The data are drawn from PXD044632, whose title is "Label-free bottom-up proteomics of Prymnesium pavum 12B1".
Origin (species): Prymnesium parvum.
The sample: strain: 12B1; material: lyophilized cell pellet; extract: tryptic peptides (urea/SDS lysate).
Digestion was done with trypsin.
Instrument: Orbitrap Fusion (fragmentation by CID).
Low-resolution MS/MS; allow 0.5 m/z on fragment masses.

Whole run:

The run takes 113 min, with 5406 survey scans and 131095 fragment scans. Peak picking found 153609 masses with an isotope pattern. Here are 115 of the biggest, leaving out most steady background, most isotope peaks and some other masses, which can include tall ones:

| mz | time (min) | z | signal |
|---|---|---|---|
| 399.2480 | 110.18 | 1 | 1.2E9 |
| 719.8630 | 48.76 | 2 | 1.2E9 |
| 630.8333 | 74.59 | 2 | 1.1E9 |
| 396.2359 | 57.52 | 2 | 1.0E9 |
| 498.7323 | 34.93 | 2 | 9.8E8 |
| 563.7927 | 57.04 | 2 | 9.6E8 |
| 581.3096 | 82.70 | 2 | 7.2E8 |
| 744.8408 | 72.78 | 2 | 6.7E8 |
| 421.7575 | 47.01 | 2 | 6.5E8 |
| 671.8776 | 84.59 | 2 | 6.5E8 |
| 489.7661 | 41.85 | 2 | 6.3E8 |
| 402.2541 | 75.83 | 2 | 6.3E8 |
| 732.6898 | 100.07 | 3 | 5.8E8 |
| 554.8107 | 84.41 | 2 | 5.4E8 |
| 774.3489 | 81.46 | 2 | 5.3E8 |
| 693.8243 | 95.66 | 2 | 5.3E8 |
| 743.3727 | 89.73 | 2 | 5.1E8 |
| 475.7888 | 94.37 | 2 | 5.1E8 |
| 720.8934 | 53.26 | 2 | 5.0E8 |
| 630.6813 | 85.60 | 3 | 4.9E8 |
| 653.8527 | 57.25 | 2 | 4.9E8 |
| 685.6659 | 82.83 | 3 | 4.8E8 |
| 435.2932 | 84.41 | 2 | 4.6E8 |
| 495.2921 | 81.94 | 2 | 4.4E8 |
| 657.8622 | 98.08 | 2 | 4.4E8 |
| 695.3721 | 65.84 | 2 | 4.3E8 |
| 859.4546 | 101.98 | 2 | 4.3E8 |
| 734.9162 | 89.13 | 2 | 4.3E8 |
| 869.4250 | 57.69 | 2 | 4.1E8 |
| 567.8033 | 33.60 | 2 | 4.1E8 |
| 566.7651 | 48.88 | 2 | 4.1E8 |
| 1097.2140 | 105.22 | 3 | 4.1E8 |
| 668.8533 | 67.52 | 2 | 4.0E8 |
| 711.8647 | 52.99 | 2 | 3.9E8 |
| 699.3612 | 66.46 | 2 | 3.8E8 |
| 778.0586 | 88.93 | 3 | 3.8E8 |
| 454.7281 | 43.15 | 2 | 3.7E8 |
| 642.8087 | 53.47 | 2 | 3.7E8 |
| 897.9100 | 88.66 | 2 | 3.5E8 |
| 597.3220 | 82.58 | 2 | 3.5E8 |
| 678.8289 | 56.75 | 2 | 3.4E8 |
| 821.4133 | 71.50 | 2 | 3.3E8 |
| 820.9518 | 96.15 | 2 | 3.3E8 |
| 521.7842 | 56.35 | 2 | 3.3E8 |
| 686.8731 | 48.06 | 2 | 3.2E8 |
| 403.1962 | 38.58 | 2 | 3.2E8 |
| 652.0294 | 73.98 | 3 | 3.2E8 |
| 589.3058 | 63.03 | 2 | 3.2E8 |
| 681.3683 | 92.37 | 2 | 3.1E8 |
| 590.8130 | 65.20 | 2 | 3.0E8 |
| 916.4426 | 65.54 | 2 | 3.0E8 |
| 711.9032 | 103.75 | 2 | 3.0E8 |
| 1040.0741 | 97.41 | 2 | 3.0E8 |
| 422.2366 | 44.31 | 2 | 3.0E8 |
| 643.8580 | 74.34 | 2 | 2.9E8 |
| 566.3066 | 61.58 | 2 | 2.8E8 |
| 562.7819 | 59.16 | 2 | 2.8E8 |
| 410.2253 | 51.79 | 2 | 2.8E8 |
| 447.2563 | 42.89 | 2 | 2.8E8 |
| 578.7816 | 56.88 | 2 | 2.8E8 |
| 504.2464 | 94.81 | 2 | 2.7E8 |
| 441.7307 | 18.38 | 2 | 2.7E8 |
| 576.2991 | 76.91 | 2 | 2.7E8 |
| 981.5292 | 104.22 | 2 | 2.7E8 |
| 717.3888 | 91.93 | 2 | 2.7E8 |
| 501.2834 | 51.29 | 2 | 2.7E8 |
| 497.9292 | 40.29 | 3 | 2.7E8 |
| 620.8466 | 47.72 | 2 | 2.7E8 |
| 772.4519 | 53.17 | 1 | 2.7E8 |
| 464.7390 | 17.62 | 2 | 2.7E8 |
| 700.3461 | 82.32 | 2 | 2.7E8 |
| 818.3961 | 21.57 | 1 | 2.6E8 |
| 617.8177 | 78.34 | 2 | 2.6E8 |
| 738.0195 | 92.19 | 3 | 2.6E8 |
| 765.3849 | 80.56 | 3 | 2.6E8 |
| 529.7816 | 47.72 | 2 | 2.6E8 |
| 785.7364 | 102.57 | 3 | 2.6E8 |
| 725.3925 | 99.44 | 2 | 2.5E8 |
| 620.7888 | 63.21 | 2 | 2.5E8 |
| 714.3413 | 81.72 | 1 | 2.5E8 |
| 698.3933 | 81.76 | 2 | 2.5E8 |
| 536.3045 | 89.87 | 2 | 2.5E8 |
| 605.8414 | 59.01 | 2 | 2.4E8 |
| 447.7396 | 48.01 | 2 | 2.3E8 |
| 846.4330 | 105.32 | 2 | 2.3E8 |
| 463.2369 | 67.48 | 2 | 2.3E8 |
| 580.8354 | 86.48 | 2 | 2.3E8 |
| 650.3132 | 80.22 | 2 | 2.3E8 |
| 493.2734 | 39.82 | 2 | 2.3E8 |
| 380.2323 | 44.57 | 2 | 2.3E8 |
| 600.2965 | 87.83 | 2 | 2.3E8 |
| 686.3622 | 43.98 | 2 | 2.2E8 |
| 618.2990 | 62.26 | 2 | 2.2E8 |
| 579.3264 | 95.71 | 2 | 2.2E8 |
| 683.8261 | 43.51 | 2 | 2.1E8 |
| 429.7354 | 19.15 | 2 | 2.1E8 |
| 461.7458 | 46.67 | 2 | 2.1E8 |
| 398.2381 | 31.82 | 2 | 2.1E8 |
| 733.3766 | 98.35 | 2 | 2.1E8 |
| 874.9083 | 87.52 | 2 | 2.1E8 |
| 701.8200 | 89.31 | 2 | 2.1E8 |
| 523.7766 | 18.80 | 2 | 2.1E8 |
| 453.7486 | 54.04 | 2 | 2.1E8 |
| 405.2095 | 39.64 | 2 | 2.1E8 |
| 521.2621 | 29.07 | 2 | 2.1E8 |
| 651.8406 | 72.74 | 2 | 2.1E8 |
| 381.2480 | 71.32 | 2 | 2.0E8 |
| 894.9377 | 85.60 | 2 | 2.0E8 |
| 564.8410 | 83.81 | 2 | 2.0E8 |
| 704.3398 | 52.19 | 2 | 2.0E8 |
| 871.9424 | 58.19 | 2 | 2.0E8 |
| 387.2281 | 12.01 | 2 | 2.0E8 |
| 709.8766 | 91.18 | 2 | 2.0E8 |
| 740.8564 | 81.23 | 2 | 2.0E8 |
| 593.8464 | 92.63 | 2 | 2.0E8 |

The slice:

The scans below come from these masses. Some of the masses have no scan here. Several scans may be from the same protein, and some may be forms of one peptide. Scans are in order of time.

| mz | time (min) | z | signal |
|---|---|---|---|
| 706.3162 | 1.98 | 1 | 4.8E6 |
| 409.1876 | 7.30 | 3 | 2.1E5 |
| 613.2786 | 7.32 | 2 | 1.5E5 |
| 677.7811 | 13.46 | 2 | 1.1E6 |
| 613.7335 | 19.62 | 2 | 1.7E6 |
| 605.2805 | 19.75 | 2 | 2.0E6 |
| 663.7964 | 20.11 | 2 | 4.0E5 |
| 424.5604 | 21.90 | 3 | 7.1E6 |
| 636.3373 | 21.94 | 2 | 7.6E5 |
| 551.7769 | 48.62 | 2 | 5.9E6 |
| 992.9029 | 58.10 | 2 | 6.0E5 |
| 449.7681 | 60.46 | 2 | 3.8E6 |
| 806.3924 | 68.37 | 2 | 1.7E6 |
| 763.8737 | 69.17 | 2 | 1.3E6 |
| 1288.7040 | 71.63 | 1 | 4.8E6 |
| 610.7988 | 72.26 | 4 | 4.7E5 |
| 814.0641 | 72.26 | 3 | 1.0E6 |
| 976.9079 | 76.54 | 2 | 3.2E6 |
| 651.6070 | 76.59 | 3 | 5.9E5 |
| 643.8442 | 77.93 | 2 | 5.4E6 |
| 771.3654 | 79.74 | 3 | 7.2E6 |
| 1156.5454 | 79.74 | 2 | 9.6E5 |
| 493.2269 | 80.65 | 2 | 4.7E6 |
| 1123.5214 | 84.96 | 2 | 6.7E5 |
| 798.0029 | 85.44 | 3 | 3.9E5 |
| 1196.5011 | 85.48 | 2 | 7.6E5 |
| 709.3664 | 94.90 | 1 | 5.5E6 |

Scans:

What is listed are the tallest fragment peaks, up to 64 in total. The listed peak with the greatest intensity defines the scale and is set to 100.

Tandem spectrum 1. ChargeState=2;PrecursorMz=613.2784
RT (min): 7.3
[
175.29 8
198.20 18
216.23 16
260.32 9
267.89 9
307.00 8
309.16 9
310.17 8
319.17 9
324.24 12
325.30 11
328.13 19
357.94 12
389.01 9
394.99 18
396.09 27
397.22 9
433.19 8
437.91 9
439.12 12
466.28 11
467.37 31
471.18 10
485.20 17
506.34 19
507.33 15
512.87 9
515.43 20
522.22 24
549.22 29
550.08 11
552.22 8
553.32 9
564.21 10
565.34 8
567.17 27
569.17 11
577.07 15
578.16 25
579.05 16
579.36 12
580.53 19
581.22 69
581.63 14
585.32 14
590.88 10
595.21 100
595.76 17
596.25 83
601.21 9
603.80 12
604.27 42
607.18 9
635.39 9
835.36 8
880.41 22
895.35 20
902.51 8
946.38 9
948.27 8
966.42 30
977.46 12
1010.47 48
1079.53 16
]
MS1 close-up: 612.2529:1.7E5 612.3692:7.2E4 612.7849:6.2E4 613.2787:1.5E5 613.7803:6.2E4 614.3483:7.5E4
Top hit: SKDAQM[Oxidation]C[Carbamidomethyl]ELK
Match confidence: 0.99
Peak assignments: 260.32 (y2), 549.22 (y4), 895.35 (y7), 1010.47 (y8), 216.23 (b2), 966.42 (b8), 1079.53 (b9), 198.20 (b2-H2O), 948.27 (b8-H2O), 604.27 (precursor-H2O 2+), 550.08 (y4 M+1)

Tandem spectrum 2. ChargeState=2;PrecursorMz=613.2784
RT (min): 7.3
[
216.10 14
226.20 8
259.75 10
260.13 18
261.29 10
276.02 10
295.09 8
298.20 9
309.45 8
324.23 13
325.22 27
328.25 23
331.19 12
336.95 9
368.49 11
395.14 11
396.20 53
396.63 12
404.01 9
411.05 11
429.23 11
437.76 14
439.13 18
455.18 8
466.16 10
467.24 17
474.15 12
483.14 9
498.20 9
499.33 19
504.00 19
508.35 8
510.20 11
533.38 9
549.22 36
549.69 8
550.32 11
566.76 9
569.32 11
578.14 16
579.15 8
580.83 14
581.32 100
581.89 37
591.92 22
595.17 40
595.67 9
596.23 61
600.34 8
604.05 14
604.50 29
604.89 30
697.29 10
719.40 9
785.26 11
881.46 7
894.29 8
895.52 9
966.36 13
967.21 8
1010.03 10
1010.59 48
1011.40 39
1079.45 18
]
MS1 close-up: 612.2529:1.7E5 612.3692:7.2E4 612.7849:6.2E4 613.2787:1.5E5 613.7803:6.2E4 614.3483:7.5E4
Same precursor as scan 1 and at about the same time. The peaks in common include that scan's b2, b8, b9, y2, y4, y7 and y8.
Top hit: SKDAQM[Oxidation]C[Carbamidomethyl]ELK
Match confidence: 0.98
Peak assignments: 260.13 (y2), 549.22 (y4), 895.52 (y7), 1010.59 (y8), 216.10 (b2), 331.19 (b3), 966.36 (b8), 1079.45 (b9), 604.50 (precursor-H2O 2+), 967.21 (b8 M+1)

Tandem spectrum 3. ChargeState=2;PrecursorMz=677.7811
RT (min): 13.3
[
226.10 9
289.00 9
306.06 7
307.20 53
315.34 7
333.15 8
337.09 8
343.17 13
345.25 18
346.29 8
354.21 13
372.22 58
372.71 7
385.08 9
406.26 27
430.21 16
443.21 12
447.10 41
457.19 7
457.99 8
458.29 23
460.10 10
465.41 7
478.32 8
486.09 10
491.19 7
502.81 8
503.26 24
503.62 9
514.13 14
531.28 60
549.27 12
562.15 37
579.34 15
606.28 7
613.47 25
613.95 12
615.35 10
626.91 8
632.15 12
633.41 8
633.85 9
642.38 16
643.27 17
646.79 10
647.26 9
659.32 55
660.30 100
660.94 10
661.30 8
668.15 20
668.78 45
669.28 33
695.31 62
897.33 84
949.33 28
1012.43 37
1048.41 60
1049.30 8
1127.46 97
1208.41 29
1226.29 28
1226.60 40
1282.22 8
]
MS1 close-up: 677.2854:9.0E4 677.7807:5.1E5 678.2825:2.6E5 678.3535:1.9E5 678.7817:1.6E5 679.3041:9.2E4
Top hit: KVDDSDC[Carbamidomethyl]EVC[Carbamidomethyl]K
Match confidence: 0.99
Peak assignments: 307.20 (y2), 406.26 (y3), 695.31 (y5), 897.33 (y7), 1012.43 (y8), 1127.46 (y9), 1226.60 (y10), 613.95 (y10 2+), 343.17 (b3), 458.29 (b4), 660.30 (b6), 949.33 (b8), 1048.41 (b9), 1208.41 (b10), 642.38 (b6-H2O), 643.27 (b6-NH3), 315.34 (a3), 430.21 (a4), 668.78 (precursor-H2O 2+), 1049.30 (b9 M+1)

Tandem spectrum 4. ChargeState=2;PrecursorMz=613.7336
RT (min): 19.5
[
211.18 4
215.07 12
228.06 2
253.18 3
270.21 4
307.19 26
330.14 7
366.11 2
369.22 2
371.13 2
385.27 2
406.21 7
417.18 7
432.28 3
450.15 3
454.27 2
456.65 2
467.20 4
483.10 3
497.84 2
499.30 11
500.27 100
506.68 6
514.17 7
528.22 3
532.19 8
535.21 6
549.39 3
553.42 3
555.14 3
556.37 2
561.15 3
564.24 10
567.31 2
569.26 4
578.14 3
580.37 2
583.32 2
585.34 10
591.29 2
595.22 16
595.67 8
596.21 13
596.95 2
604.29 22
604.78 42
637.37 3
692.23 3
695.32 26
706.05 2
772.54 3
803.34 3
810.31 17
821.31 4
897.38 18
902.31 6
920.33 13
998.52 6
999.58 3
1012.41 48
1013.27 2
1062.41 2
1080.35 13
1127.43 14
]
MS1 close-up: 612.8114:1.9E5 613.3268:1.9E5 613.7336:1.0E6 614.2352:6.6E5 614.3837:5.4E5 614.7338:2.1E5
Relative to scan 3, the neutral mass is about 128.10 Da lighter. Shared peaks include scan 3's y2, y3, y5, y7, y8 and y9. Shifted by that mass: that scan's b3 to 215.07 (b2 here), b4 to 330.14 (b3 here), b6 to 532.19 (b5 here), b8 to 821.31 (b7 here), b9 to 920.33 (b8 here).
Top hit: VDDSDC[Carbamidomethyl]EVC[Carbamidomethyl]K
Match confidence: 0.99
Peak assignments: 307.19 (y2), 406.21 (y3), 535.21 (y4), 695.32 (y5), 810.31 (y6), 897.38 (y7), 1012.41 (y8), 506.68 (y8 2+), 1127.43 (y9), 564.24 (y9 2+), 215.07 (b2), 330.14 (b3), 417.18 (b4), 532.19 (b5), 692.23 (b6), 821.31 (b7), 920.33 (b8), 1080.35 (b9), 514.17 (b5-H2O), 803.34 (b7-H2O), 902.31 (b8-H2O), 1062.41 (b9-H2O), 604.78 (precursor-H2O 2+), 1013.27 (y8 M+1)

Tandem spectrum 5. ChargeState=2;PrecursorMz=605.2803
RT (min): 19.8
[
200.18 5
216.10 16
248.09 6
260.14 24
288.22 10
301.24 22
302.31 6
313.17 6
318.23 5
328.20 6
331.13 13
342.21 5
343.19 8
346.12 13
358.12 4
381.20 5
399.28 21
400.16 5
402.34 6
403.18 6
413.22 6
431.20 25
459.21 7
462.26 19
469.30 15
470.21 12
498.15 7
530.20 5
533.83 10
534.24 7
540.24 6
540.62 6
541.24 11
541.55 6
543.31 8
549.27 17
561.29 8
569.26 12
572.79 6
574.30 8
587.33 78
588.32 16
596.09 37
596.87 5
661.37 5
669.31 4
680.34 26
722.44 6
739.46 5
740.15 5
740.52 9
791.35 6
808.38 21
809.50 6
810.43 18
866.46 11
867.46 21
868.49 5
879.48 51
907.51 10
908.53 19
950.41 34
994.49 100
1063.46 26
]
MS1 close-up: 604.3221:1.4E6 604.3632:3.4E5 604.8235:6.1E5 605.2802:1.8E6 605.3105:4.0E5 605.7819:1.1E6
Relative to scan 1, this peptide measures about 16.00 Da lighter. Shared peaks include scan 1's b2, y2 and y4. Shifted by that mass: scan 1's b8 to 950.41, b9 to 1063.46, y7 to 879.48, y8 to 994.49.
Top hit: SKDAQMC[Carbamidomethyl]ELK
Match confidence: 0.99
Peak assignments: 260.14 (y2), 549.27 (y4), 680.34 (y5), 808.38 (y6), 879.48 (y7), 994.49 (y8), 216.10 (b2), 331.13 (b3), 530.20 (b5), 661.37 (b6), 950.41 (b8), 1063.46 (b9), 791.35 (y6-NH3), 431.20 (y7-H2O 2+), 313.17 (b3-H2O), 596.09 (precursor-H2O 2+), 809.50 (y6 M+1)

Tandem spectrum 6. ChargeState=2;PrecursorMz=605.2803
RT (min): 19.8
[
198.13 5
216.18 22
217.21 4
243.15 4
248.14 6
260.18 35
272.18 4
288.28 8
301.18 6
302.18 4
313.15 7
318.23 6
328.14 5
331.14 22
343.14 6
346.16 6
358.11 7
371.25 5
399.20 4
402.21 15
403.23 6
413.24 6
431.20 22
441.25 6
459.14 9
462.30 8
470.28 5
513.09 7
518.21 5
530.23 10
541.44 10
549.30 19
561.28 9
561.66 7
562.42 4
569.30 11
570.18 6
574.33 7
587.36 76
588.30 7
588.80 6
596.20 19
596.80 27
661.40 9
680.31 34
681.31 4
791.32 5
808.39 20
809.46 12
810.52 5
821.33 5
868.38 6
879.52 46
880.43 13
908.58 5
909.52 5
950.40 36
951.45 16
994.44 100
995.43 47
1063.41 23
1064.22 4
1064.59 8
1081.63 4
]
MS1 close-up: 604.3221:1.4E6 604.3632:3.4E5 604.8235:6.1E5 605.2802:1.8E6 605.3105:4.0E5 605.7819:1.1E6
Same precursor as scan 5 and at about the same time. Recurring here: that scan's b8, b9, y2, y4, y5, y6, y7 and y8.
Top hit: SKDAQMC[Carbamidomethyl]ELK
Match confidence: 0.99
Peak assignments: 260.18 (y2), 549.30 (y4), 680.31 (y5), 808.39 (y6), 879.52 (y7), 994.44 (y8), 216.18 (b2), 331.14 (b3), 402.21 (b4), 530.23 (b5), 661.40 (b6), 821.33 (b7), 950.40 (b8), 1063.41 (b9), 243.15 (y2-NH3), 371.25 (y3-H2O), 791.32 (y6-NH3), 431.20 (y7-H2O 2+), 198.13 (b2-H2O), 313.15 (b3-H2O), 596.20 (precursor-H2O 2+), 681.31 (y5 M+1), 809.46 (y6 M+1), 880.43 (y7 M+1), 951.45 (b8 M+1), 995.43 (y8 M+1), 1064.22 (b9 M+1)

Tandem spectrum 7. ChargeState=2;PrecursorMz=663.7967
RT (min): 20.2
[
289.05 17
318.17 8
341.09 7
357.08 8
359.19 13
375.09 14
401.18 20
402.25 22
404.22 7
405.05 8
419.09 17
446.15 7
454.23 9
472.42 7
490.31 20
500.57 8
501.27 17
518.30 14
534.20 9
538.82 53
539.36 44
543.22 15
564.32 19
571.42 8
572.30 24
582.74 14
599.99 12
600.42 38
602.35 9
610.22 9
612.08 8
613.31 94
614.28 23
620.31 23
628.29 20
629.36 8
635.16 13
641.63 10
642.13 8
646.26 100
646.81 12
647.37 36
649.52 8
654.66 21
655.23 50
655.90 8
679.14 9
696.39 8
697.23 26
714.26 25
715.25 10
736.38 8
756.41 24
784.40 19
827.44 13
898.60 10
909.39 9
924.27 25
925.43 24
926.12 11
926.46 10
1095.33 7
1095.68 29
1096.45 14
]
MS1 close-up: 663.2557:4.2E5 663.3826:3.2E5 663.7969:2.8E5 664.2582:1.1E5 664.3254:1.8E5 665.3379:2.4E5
Top hit: VEGDAAGNPPRDE
Match confidence: 0.99
Peak assignments: 613.31 (y5), 784.40 (y7), 926.46 (y9), 401.18 (b4), 543.22 (b6), 600.42 (b7), 714.26 (b8), 909.39 (y9-NH3), 454.23 (b5-H2O), 696.39 (b8-H2O), 697.23 (b8-NH3), 572.30 (a7), 655.23 (precursor-H2O 2+), 614.28 (y5 M+1), 715.25 (b8 M+1)

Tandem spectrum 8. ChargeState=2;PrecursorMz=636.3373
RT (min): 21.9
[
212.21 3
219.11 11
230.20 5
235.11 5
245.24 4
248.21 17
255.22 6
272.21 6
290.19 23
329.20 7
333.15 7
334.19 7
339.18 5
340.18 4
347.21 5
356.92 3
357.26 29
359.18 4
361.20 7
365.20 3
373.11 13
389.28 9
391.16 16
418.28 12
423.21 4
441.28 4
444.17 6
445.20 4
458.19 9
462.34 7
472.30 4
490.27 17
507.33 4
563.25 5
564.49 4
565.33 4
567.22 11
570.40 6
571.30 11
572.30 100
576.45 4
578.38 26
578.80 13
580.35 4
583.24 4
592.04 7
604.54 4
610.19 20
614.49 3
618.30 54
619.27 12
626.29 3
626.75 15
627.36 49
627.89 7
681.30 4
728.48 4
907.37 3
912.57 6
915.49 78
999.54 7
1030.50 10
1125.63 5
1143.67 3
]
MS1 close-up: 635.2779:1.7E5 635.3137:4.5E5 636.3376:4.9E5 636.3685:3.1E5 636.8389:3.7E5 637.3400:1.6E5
Top hit: KIDPHTTNFAK
Match confidence: 0.99
Peak assignments: 365.20 (y3), 580.35 (y5), 681.30 (y6), 915.49 (y8), 458.19 (y8 2+), 1030.50 (y9), 1143.67 (y10), 572.30 (y10 2+), 357.26 (b3), 907.37 (b8), 347.21 (y3-H2O), 462.34 (y4-NH3), 339.18 (b3-H2O), 329.20 (a3), 627.36 (precursor-H2O 2+)

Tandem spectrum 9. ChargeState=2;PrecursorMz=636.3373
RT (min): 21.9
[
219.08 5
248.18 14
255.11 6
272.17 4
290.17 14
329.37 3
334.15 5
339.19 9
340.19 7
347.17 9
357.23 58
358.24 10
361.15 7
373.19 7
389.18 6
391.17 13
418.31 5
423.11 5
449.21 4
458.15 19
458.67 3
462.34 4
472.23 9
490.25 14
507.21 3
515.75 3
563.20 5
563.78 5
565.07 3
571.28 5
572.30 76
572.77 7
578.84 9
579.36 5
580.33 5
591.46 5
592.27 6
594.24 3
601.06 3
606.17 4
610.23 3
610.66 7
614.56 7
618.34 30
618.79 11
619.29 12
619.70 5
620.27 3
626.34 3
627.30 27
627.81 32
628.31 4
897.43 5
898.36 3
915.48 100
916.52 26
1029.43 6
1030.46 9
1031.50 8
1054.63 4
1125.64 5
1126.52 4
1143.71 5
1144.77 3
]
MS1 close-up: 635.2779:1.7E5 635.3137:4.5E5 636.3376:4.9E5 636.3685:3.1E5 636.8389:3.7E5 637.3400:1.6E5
Same precursor as scan 8 and at about the same time. Shared peaks include scan 8's b3, y8, y8 2+, y9, y10 and y10 2+.
Top hit: KIDPHTTNFAK
Match confidence: 0.99
Peak assignments: 915.48 (y8), 458.15 (y8 2+), 1030.46 (y9), 1143.71 (y10), 572.30 (y10 2+), 357.23 (b3), 591.46 (b5), 1054.63 (b9), 347.17 (y3-H2O), 462.34 (y4-NH3), 897.43 (y8-H2O), 339.19 (b3-H2O), 329.37 (a3), 627.81 (precursor-H2O 2+), 358.24 (b3 M+1), 916.52 (y8 M+1), 1144.77 (y10 M+1)

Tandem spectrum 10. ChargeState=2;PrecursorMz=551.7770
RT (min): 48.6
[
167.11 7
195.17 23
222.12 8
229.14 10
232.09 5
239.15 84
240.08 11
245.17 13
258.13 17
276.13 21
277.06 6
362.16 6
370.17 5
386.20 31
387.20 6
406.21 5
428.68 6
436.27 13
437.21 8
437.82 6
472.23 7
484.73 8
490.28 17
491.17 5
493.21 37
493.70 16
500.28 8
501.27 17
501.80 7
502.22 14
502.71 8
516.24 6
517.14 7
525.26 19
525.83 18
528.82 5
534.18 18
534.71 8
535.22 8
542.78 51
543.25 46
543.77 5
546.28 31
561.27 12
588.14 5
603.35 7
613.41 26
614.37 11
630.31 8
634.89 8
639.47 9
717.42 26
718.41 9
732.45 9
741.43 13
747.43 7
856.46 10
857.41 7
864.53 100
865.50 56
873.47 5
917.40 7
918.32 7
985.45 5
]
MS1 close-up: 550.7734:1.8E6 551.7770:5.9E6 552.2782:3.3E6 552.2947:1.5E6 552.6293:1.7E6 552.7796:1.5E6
Top hit: THFNIKDEV
Match confidence: 0.99
Peak assignments: 362.16 (y3), 490.28 (y4), 603.35 (y5), 717.42 (y6), 864.53 (y7), 501.27 (y8 2+), 239.15 (b2), 386.20 (b3), 500.28 (b4), 613.41 (b5), 741.43 (b6), 856.46 (b7), 985.45 (b8), 493.21 (b8 2+), 229.14 (y2-H2O), 222.12 (b2-NH3), 542.78 (precursor-H2O 2+), 387.20 (b3 M+1), 491.17 (y4 M+1), 614.37 (b5 M+1), 718.41 (y6 M+1), 857.41 (b7 M+1), 865.50 (y7 M+1)

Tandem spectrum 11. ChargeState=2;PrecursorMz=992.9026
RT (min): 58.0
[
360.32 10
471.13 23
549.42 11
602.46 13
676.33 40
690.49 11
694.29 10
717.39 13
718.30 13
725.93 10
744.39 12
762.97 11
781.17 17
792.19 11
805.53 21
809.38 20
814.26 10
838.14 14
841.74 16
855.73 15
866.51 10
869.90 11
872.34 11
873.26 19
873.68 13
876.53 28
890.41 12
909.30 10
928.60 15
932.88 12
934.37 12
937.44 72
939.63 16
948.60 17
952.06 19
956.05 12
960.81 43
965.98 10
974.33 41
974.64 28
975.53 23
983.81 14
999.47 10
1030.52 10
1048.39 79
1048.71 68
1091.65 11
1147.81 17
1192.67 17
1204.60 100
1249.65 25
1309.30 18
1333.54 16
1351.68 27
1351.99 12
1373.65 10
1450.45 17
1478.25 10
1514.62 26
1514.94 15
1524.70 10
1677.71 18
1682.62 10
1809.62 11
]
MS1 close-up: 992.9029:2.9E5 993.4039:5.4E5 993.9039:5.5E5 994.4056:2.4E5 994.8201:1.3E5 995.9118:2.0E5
Top hit: M[Oxidation]C[Carbamidomethyl]YYM[Oxidation]GVGDAESGTAGGVK
Match confidence: 0.99
Peak assignments: 360.32 (y4), 676.33 (y8), 805.53 (y9), 876.53 (y10), 1048.39 (y12), 1147.81 (y13), 1204.60 (y14), 1351.68 (y15), 1514.62 (y16), 1677.71 (y17), 471.13 (b3), 781.17 (b5), 838.14 (b6), 937.44 (b7), 1309.30 (b11), 1682.62 (b16), 1030.52 (y12-H2O), 1333.54 (y15-H2O), 909.30 (a7), 983.81 (precursor-H2O 2+)

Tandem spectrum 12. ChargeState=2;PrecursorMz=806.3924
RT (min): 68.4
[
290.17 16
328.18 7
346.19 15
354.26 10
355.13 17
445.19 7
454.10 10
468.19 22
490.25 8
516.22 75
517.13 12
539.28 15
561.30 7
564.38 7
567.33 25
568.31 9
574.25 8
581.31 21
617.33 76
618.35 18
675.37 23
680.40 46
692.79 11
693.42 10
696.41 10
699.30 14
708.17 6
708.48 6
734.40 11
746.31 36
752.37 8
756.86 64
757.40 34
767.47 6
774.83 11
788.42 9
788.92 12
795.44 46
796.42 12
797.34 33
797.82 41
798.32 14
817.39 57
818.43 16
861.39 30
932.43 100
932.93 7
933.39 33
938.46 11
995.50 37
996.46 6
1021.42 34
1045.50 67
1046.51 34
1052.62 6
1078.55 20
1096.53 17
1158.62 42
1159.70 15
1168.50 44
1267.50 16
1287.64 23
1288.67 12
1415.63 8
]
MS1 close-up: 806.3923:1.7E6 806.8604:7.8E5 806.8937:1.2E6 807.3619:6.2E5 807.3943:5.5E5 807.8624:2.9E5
Top hit: VPQELIDAETPEDR
Match confidence: 0.99
Peak assignments: 290.17 (y2), 516.22 (y4), 617.33 (y5), 746.31 (y6), 817.39 (y7), 932.43 (y8), 1045.50 (y9), 1158.62 (y10), 1287.64 (y11), 1415.63 (y12), 708.48 (y12 2+), 756.86 (y13 2+), 454.10 (b4), 567.33 (b5), 680.40 (b6), 795.44 (b7), 995.50 (b9), 1096.53 (b10), 1078.55 (b10-H2O), 539.28 (a5), 767.47 (a7), 797.82 (precursor-H2O 2+), 517.13 (y4 M+1), 568.31 (b5 M+1), 618.35 (y5 M+1), 796.42 (b7 M+1), 818.43 (y7 M+1), 996.46 (b9 M+1), 1046.51 (y9 M+1), 1159.70 (y10 M+1), 1288.67 (y11 M+1)

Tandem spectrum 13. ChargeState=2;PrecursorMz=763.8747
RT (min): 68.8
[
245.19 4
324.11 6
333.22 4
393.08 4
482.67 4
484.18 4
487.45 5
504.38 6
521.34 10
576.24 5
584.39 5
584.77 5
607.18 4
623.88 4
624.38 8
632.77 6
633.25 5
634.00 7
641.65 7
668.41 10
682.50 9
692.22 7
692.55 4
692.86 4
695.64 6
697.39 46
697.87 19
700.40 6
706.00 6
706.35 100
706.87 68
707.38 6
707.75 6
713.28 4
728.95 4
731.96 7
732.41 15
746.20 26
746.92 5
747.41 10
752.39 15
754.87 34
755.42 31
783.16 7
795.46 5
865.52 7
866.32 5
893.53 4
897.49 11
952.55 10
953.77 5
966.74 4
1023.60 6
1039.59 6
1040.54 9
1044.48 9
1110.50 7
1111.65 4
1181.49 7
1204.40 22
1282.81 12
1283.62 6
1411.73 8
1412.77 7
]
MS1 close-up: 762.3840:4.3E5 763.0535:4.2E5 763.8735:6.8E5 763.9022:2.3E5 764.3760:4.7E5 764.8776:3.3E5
Top hit: FPSEDRPPIAATEP
Match confidence: 0.99
Peak assignments: 795.46 (y8), 576.24 (b5), 732.41 (b6), 1039.59 (b9), 1110.50 (b10), 1181.49 (b11), 1411.73 (b13), 706.35 (b13 2+), 697.39 (b13-H2O 2+), 1282.81 (y12 or b12), 754.87 (precursor-H2O 2+), 1111.65 (b10 M+1), 1412.77 (b13 M+1)

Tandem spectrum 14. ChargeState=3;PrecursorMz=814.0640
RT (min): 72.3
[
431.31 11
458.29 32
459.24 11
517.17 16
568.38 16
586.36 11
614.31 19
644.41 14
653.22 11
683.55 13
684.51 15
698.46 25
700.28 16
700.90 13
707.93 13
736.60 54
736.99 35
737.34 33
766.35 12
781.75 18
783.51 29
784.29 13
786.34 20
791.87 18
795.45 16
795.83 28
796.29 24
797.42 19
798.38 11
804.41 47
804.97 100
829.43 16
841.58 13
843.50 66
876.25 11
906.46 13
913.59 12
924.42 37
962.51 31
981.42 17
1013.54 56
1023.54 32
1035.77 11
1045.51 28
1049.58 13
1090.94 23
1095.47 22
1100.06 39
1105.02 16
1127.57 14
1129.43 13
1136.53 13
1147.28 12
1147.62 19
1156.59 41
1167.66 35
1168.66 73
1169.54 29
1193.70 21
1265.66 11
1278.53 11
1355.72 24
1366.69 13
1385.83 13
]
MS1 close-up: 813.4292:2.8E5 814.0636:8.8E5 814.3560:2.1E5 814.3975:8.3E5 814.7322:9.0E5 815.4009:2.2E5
Top hit: KIC[Carbamidomethyl]DNEGIDTTGLVEKDEYIK
Match confidence: 0.99
Peak assignments: 795.45 (y6), 924.42 (y7), 1023.54 (y8), 1136.53 (y9), 1193.70 (y10), 698.46 (y12 2+), 962.51 (y17 2+), 1100.06 (y19 2+), 1156.59 (y20 2+), 517.17 (b4), 1045.51 (b9), 906.46 (y7-H2O), 614.31 (b5-NH3), 1147.62 (b20 2+ or y20-H2O 2+)

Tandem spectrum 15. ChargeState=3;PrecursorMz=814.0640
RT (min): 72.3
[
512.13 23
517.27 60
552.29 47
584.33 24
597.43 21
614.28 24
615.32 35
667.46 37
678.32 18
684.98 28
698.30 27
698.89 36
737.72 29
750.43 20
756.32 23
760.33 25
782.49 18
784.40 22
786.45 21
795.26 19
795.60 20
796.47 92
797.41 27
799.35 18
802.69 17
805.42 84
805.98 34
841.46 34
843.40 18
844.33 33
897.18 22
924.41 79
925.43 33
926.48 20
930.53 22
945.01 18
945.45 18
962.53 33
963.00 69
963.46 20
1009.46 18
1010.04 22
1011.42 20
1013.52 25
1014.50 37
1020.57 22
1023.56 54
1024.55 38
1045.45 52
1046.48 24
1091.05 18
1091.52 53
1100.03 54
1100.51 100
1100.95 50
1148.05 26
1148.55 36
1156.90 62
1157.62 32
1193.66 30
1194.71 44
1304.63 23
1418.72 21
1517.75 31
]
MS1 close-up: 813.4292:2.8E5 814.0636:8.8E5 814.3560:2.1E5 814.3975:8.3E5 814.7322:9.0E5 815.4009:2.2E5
Same precursor as scan 14 and at about the same time. Shared peaks include that scan's b9, y7, y8, y10, y12 2+, y17 2+, y19 2+ and y20 2+.
Top hit: KIC[Carbamidomethyl]DNEGIDTTGLVEKDEYIK
Match confidence: 0.99
Peak assignments: 552.29 (y4), 667.46 (y5), 924.41 (y7), 1023.56 (y8), 1193.66 (y10), 597.43 (y10 2+), 698.30 (y12 2+), 756.32 (y13 2+), 962.53 (y17 2+), 1100.03 (y19 2+), 1156.90 (y20 2+), 517.27 (b4), 760.33 (b6), 930.53 (b8), 1045.45 (b9), 1304.63 (b12), 945.45 (b17 2+), 1009.46 (b18 2+), 614.28 (b5-NH3), 799.35 (b7-H2O), 1091.05 (b19 2+ or y19-H2O 2+), 925.43 (y7 M+1), 1024.55 (y8 M+1), 1046.48 (b9 M+1)

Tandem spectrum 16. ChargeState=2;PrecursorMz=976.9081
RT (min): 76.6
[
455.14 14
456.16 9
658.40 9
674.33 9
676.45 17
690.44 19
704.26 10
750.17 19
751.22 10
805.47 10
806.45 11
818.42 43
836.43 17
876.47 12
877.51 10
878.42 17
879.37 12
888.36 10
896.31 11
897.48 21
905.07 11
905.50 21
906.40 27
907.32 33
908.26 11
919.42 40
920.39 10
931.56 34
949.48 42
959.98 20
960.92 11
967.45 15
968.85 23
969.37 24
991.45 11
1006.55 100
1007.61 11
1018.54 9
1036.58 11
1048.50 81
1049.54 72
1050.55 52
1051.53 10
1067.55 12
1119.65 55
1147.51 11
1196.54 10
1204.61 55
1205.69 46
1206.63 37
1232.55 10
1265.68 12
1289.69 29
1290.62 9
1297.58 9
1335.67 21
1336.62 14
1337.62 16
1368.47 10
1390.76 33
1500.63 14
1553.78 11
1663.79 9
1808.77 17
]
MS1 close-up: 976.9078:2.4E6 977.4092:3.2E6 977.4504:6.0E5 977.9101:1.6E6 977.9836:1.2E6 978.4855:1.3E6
Compared with scan 11, this peptide measures about 31.99 Da lighter. Recurring here: scan 11's y8, y9, y10, y12, y13 and y14. Moved by the same mass: that scan's b6 to 806.45, b7 to 905.50.
Top hit: MC[Carbamidomethyl]YYMGVGDAESGTAGGVK
Match confidence: 0.99
Peak assignments: 676.45 (y8), 805.47 (y9), 876.47 (y10), 991.45 (y11), 1048.50 (y12), 1147.51 (y13), 1204.61 (y14), 1335.67 (y15), 750.17 (y16 2+), 455.14 (b3), 806.45 (b6), 905.50 (b7), 658.40 (y8-H2O), 1205.69 (y14 M+1), 1336.62 (y15 M+1)

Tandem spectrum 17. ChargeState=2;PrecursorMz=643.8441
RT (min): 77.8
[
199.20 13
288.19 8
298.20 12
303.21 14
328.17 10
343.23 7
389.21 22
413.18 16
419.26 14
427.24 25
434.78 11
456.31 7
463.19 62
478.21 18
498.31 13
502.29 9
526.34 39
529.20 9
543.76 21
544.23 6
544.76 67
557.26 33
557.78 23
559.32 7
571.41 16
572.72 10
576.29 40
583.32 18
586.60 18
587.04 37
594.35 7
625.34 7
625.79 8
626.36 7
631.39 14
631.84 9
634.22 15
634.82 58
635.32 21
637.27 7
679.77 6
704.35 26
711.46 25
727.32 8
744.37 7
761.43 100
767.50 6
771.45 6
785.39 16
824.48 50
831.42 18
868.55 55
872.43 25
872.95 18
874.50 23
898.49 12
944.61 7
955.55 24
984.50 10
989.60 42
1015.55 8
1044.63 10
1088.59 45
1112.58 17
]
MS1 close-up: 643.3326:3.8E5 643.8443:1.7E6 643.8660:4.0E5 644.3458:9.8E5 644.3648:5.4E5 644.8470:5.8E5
Top hit: VVVDLGQLC[Carbamidomethyl]QR
Match confidence: 0.99
Peak assignments: 303.21 (y2), 463.19 (y3), 576.29 (y4), 704.35 (y5), 761.43 (y6), 874.50 (y7), 989.60 (y8), 1088.59 (y9), 544.76 (y9 2+), 594.35 (y10 2+), 199.20 (b2), 298.20 (b3), 413.18 (b4), 526.34 (b5), 583.32 (b6), 711.46 (b7), 824.48 (b8), 984.50 (b9), 1112.58 (b10), 559.32 (y4-NH3), 744.37 (y6-NH3), 498.31 (a5), 634.82 (precursor-H2O 2+)

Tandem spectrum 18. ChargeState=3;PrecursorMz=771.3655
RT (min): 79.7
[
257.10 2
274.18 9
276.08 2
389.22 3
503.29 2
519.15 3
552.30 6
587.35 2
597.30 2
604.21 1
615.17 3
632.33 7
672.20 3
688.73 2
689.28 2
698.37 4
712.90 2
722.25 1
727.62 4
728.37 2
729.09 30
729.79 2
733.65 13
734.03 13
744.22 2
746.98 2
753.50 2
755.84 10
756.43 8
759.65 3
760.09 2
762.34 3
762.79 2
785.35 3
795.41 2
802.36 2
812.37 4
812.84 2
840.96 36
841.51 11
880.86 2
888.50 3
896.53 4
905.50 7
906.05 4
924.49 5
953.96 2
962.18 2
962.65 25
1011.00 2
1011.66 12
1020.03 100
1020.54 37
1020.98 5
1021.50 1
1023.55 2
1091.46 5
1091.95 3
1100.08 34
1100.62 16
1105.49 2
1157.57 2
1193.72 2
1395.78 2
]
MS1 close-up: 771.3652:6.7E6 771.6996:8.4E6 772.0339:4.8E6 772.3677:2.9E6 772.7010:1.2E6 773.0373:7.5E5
Relative to scan 14, the neutral mass is about 128.10 Da lighter. Shared peaks include scan 14's y7, y8, y10, y12 2+, y17 2+ and y19 2+. Moved by the same mass: scan 14's b4 to 389.22 (b3 here).
Top hit: IC[Carbamidomethyl]DNEGIDTTGLVEKDEYIK
Match confidence: 0.99
Peak assignments: 552.30 (y4), 924.49 (y7), 1023.55 (y8), 1193.72 (y10), 597.30 (y10 2+), 1395.78 (y12), 698.37 (y12 2+), 755.84 (y13 2+), 812.37 (y14 2+), 840.96 (y15 2+), 905.50 (y16 2+), 962.65 (y17 2+), 1020.03 (y18 2+), 1100.08 (y19 2+), 734.03 (y19 3+), 274.18 (b2), 389.22 (b3), 503.29 (b4), 632.33 (b5), 759.65 (b14 2+), 880.86 (b16 2+), 896.53 (y16-H2O 2+), 615.17 (b5-NH3), 672.20 (b6-NH3), 785.35 (b7-NH3)

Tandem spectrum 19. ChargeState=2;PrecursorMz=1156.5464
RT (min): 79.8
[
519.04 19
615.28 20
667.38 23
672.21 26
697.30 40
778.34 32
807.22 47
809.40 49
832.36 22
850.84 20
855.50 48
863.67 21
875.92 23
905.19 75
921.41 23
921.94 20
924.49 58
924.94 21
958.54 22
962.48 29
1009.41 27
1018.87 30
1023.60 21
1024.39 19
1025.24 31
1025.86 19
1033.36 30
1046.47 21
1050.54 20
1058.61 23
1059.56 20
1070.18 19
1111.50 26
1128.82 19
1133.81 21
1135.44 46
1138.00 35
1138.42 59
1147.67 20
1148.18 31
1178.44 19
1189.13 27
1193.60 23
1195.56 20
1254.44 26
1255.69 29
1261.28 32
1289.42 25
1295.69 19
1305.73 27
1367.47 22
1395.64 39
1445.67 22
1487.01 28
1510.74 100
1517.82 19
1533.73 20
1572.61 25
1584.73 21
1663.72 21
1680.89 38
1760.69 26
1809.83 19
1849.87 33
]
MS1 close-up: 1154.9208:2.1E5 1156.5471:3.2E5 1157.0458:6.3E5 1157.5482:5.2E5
The same neutral mass as scan 18, in a different charge state and at about the same time. The peaks in common include that scan's y7, y8, y10, y12 and y17 2+.
Top hit: IC[Carbamidomethyl]DNEGIDTTGLVEKDEYIK
Match confidence: 0.99
Peak assignments: 667.38 (y5), 924.49 (y7), 1023.60 (y8), 1193.60 (y10), 1395.64 (y12), 1510.74 (y13), 1680.89 (y15), 1809.83 (y16), 962.48 (y17 2+), 1517.82 (b14), 1760.69 (b16), 615.28 (b5-NH3), 672.21 (b6-NH3), 1147.67 (precursor-H2O 2+)

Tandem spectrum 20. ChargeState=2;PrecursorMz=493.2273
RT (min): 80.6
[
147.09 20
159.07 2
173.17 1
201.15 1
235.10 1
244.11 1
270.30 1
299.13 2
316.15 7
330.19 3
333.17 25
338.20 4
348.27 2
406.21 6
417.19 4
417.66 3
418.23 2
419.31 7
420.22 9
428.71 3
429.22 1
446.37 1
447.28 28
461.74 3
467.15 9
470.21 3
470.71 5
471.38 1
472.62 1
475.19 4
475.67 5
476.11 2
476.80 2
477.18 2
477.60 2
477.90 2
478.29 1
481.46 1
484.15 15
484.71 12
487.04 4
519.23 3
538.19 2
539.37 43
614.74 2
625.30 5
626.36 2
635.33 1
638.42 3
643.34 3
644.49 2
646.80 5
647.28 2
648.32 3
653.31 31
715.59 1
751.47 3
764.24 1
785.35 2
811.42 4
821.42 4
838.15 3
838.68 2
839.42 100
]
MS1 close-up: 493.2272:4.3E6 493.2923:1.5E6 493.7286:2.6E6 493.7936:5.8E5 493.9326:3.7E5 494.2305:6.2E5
Top hit: SLHEWWQ
Match confidence: 0.99
Peak assignments: 147.09 (y1), 333.17 (y2), 519.23 (y3), 648.32 (y4), 785.35 (y5), 338.20 (b3), 467.15 (b4), 653.31 (b5), 839.42 (b6), 420.22 (b6 2+), 316.15 (y2-NH3), 821.42 (b6-H2O), 625.30 (a5), 811.42 (a6), 484.15 (precursor-H2O 2+)

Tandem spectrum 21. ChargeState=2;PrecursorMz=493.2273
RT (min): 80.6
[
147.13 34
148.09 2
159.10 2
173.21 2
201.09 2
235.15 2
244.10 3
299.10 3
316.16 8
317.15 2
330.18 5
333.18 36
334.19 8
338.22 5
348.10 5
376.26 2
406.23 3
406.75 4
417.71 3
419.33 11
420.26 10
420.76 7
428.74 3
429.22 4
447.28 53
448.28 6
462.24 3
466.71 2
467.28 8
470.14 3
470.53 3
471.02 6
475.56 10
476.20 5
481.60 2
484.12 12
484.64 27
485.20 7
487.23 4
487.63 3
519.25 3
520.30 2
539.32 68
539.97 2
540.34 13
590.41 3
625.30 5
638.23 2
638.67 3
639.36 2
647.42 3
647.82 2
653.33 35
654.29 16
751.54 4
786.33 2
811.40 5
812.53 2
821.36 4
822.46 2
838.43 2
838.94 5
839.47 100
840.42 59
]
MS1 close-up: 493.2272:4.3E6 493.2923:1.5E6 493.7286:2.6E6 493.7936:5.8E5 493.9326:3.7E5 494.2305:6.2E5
The same precursor as scan 20 and at about the same time. Shared peaks include scan 20's b3, b4, b5, b6, y1, y2 and y3.
Top hit: SLHEWWQ
Match confidence: 0.98
Peak assignments: 147.13 (y1), 333.18 (y2), 519.25 (y3), 201.09 (b2), 338.22 (b3), 467.28 (b4), 653.33 (b5), 839.47 (b6), 316.16 (y2-NH3), 821.36 (b6-H2O), 173.21 (a2), 811.40 (a6), 484.12 (precursor-H2O 2+), 159.10 (imm. W), 654.29 (b5 M+1), 822.46 (b6-H2O M+1), 840.42 (b6 M+1)

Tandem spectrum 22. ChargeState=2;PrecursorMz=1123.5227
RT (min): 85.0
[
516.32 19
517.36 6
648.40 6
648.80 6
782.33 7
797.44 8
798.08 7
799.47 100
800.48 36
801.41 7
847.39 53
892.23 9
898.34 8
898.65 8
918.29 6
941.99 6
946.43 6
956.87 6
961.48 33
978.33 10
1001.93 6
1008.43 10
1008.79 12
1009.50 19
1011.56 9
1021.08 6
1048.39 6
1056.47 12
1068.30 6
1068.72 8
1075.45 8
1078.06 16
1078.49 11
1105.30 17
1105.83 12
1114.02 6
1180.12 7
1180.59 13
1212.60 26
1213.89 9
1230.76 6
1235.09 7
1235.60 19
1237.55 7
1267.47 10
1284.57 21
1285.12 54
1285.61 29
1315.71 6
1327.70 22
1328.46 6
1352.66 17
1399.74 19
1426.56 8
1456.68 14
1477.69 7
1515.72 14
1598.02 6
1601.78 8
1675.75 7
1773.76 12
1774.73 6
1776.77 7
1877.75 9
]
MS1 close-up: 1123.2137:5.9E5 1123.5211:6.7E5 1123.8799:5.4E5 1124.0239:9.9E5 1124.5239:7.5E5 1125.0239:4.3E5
Top hit: ILAATTC[Carbamidomethyl]YDIYNPSGEC[Carbamidomethyl]VAK
Match confidence: 0.90
Peak assignments: 847.39 (y8), 961.48 (y9), 1237.55 (y11), 1352.66 (y12), 1515.72 (y13), 1675.75 (y14), 1776.77 (y15), 1877.75 (y16), 1009.50 (b9), 1285.61 (b11), 1399.74 (b12)

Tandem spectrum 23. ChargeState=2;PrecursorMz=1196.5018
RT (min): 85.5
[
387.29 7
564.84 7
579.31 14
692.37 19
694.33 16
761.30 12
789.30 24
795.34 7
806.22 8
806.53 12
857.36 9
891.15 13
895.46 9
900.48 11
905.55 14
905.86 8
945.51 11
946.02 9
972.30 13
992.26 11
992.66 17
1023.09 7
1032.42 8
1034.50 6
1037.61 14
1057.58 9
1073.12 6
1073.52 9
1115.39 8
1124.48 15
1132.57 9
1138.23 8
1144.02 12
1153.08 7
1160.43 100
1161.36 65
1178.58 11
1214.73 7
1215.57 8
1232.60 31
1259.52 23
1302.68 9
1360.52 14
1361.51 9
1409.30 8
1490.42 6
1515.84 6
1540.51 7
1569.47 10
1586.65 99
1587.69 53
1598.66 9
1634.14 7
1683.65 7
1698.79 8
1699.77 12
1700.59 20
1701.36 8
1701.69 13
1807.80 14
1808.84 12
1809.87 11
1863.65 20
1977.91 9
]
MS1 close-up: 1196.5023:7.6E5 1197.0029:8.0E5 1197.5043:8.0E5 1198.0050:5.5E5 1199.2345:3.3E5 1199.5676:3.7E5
Top hit: AVMINYNPETVSTDYDEC[Carbamidomethyl]DR
Match confidence: 0.99
Peak assignments: 579.31 (y4), 694.33 (y5), 857.36 (y6), 972.30 (y7), 1073.52 (y8), 1160.43 (y9), 1259.52 (y10), 1360.52 (y11), 1586.65 (y13), 1700.59 (y14), 1863.65 (y15), 1977.91 (y16), 692.37 (b6), 806.53 (b7), 1032.42 (b9), 1232.60 (b11), 1698.79 (b15), 1683.65 (y14-NH3), 789.30 (b7-NH3), 1214.73 (b11-H2O), 1215.57 (b11-NH3), 1302.68 (b12-NH3), 387.29 (a4), 1161.36 (y9 M+1), 1361.51 (y11 M+1), 1587.69 (y13 M+1)

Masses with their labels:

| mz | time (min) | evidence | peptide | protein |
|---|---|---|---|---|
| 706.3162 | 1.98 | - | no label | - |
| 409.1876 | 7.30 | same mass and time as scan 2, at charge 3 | SKDAQM[Oxidation]C[Carbamidomethyl]ELK | Mesencephalic astrocyte-derived neurotrophic factor homolog (A0AB34IIG2) |
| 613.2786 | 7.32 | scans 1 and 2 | SKDAQM[Oxidation]C[Carbamidomethyl]ELK | Mesencephalic astrocyte-derived neurotrophic factor homolog (A0AB34IIG2) |
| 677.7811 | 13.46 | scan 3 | KVDDSDC[Carbamidomethyl]EVC[Carbamidomethyl]K | Mesencephalic astrocyte-derived neurotrophic factor homolog (A0AB34IIG2) |
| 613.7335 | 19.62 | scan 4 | VDDSDC[Carbamidomethyl]EVC[Carbamidomethyl]K | Mesencephalic astrocyte-derived neurotrophic factor homolog (A0AB34IIG2) |
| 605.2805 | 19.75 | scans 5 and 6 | SKDAQMC[Carbamidomethyl]ELK | Mesencephalic astrocyte-derived neurotrophic factor homolog (A0AB34IIG2) |
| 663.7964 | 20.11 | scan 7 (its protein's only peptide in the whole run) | VEGDAAGNPPRDE | Protein kinase domain-containing protein (A0AB34IFG2) (rests on one peptide) |
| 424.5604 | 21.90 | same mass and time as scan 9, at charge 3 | KIDPHTTNFAK | Mesencephalic astrocyte-derived neurotrophic factor homolog (A0AB34IIG2) |
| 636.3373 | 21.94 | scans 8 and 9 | KIDPHTTNFAK | Mesencephalic astrocyte-derived neurotrophic factor homolog (A0AB34IIG2) |
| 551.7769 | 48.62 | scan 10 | THFNIKDEV | Mesencephalic astrocyte-derived neurotrophic factor homolog (A0AB34IIG2) |
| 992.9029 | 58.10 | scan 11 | M[Oxidation]C[Carbamidomethyl]YYM[Oxidation]GVGDAESGTAGGVK | Mesencephalic astrocyte-derived neurotrophic factor homolog (A0AB34IIG2) |
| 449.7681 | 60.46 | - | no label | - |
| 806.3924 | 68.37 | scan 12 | VPQELIDAETPEDR | C2 domain-containing protein (A0AB34IRB0) |
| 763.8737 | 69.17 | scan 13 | FPSEDRPPIAATEP | C2 domain-containing protein (A0AB34IRB0) |
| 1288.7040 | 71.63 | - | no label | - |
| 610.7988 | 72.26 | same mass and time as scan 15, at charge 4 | KIC[Carbamidomethyl]DNEGIDTTGLVEKDEYIK | Mesencephalic astrocyte-derived neurotrophic factor homolog (A0AB34IIG2) |
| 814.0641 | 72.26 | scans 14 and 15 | KIC[Carbamidomethyl]DNEGIDTTGLVEKDEYIK | Mesencephalic astrocyte-derived neurotrophic factor homolog (A0AB34IIG2) |
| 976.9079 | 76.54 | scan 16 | MC[Carbamidomethyl]YYMGVGDAESGTAGGVK | Mesencephalic astrocyte-derived neurotrophic factor homolog (A0AB34IIG2) |
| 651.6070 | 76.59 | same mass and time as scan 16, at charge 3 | MC[Carbamidomethyl]YYMGVGDAESGTAGGVK | Mesencephalic astrocyte-derived neurotrophic factor homolog (A0AB34IIG2) |
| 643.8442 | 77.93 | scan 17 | VVVDLGQLC[Carbamidomethyl]QR | C2 domain-containing protein (A0AB34IRB0) |
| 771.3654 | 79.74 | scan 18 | IC[Carbamidomethyl]DNEGIDTTGLVEKDEYIK | Mesencephalic astrocyte-derived neurotrophic factor homolog (A0AB34IIG2) |
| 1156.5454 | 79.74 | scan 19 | IC[Carbamidomethyl]DNEGIDTTGLVEKDEYIK | Mesencephalic astrocyte-derived neurotrophic factor homolog (A0AB34IIG2) |
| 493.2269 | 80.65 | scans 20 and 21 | SLHEWWQ | Carbamoyl-phosphate synthase small subunit N-terminal domain-containing protein (A0AB34JTR3) |
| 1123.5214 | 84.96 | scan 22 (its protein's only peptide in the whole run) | ILAATTC[Carbamidomethyl]YDIYNPSGEC[Carbamidomethyl]VAK | Phospholipid scramblase (A0AB34J527) (rests on one peptide) |
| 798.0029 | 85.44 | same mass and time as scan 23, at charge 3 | AVMINYNPETVSTDYDEC[Carbamidomethyl]DR | Carbamoyl-phosphate synthase small subunit N-terminal domain-containing protein (A0AB34JTR3) |
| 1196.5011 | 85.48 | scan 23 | AVMINYNPETVSTDYDEC[Carbamidomethyl]DR | Carbamoyl-phosphate synthase small subunit N-terminal domain-containing protein (A0AB34JTR3) |
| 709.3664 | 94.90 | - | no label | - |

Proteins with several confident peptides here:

- Scans 1, 2, 3, 4, 5, 6, 8, 9, 10, 11, 14, 15, 16, 18 and 19: 8 peptides of Mesencephalic astrocyte-derived neurotrophic factor homolog (AB1Y20_011520, A0AB34IIG2). These scans cover residues 32-42, 81-99, 121-130, 134-144, 152-172 and 176-184 of its 184 residues.
- Scans 12, 13 and 17: 3 peptides of C2 domain-containing protein (AB1Y20_010503, A0AB34IRB0). These scans cover residues 67-80, 215-225 and 679-692 of its 692 residues.
- Scans 20, 21 and 23: 2 peptides of Carbamoyl-phosphate synthase small subunit N-terminal domain-containing protein (AB1Y20_019222, A0AB34JTR3). These scans cover residues 182-201 and 281-287 of its 287 residues.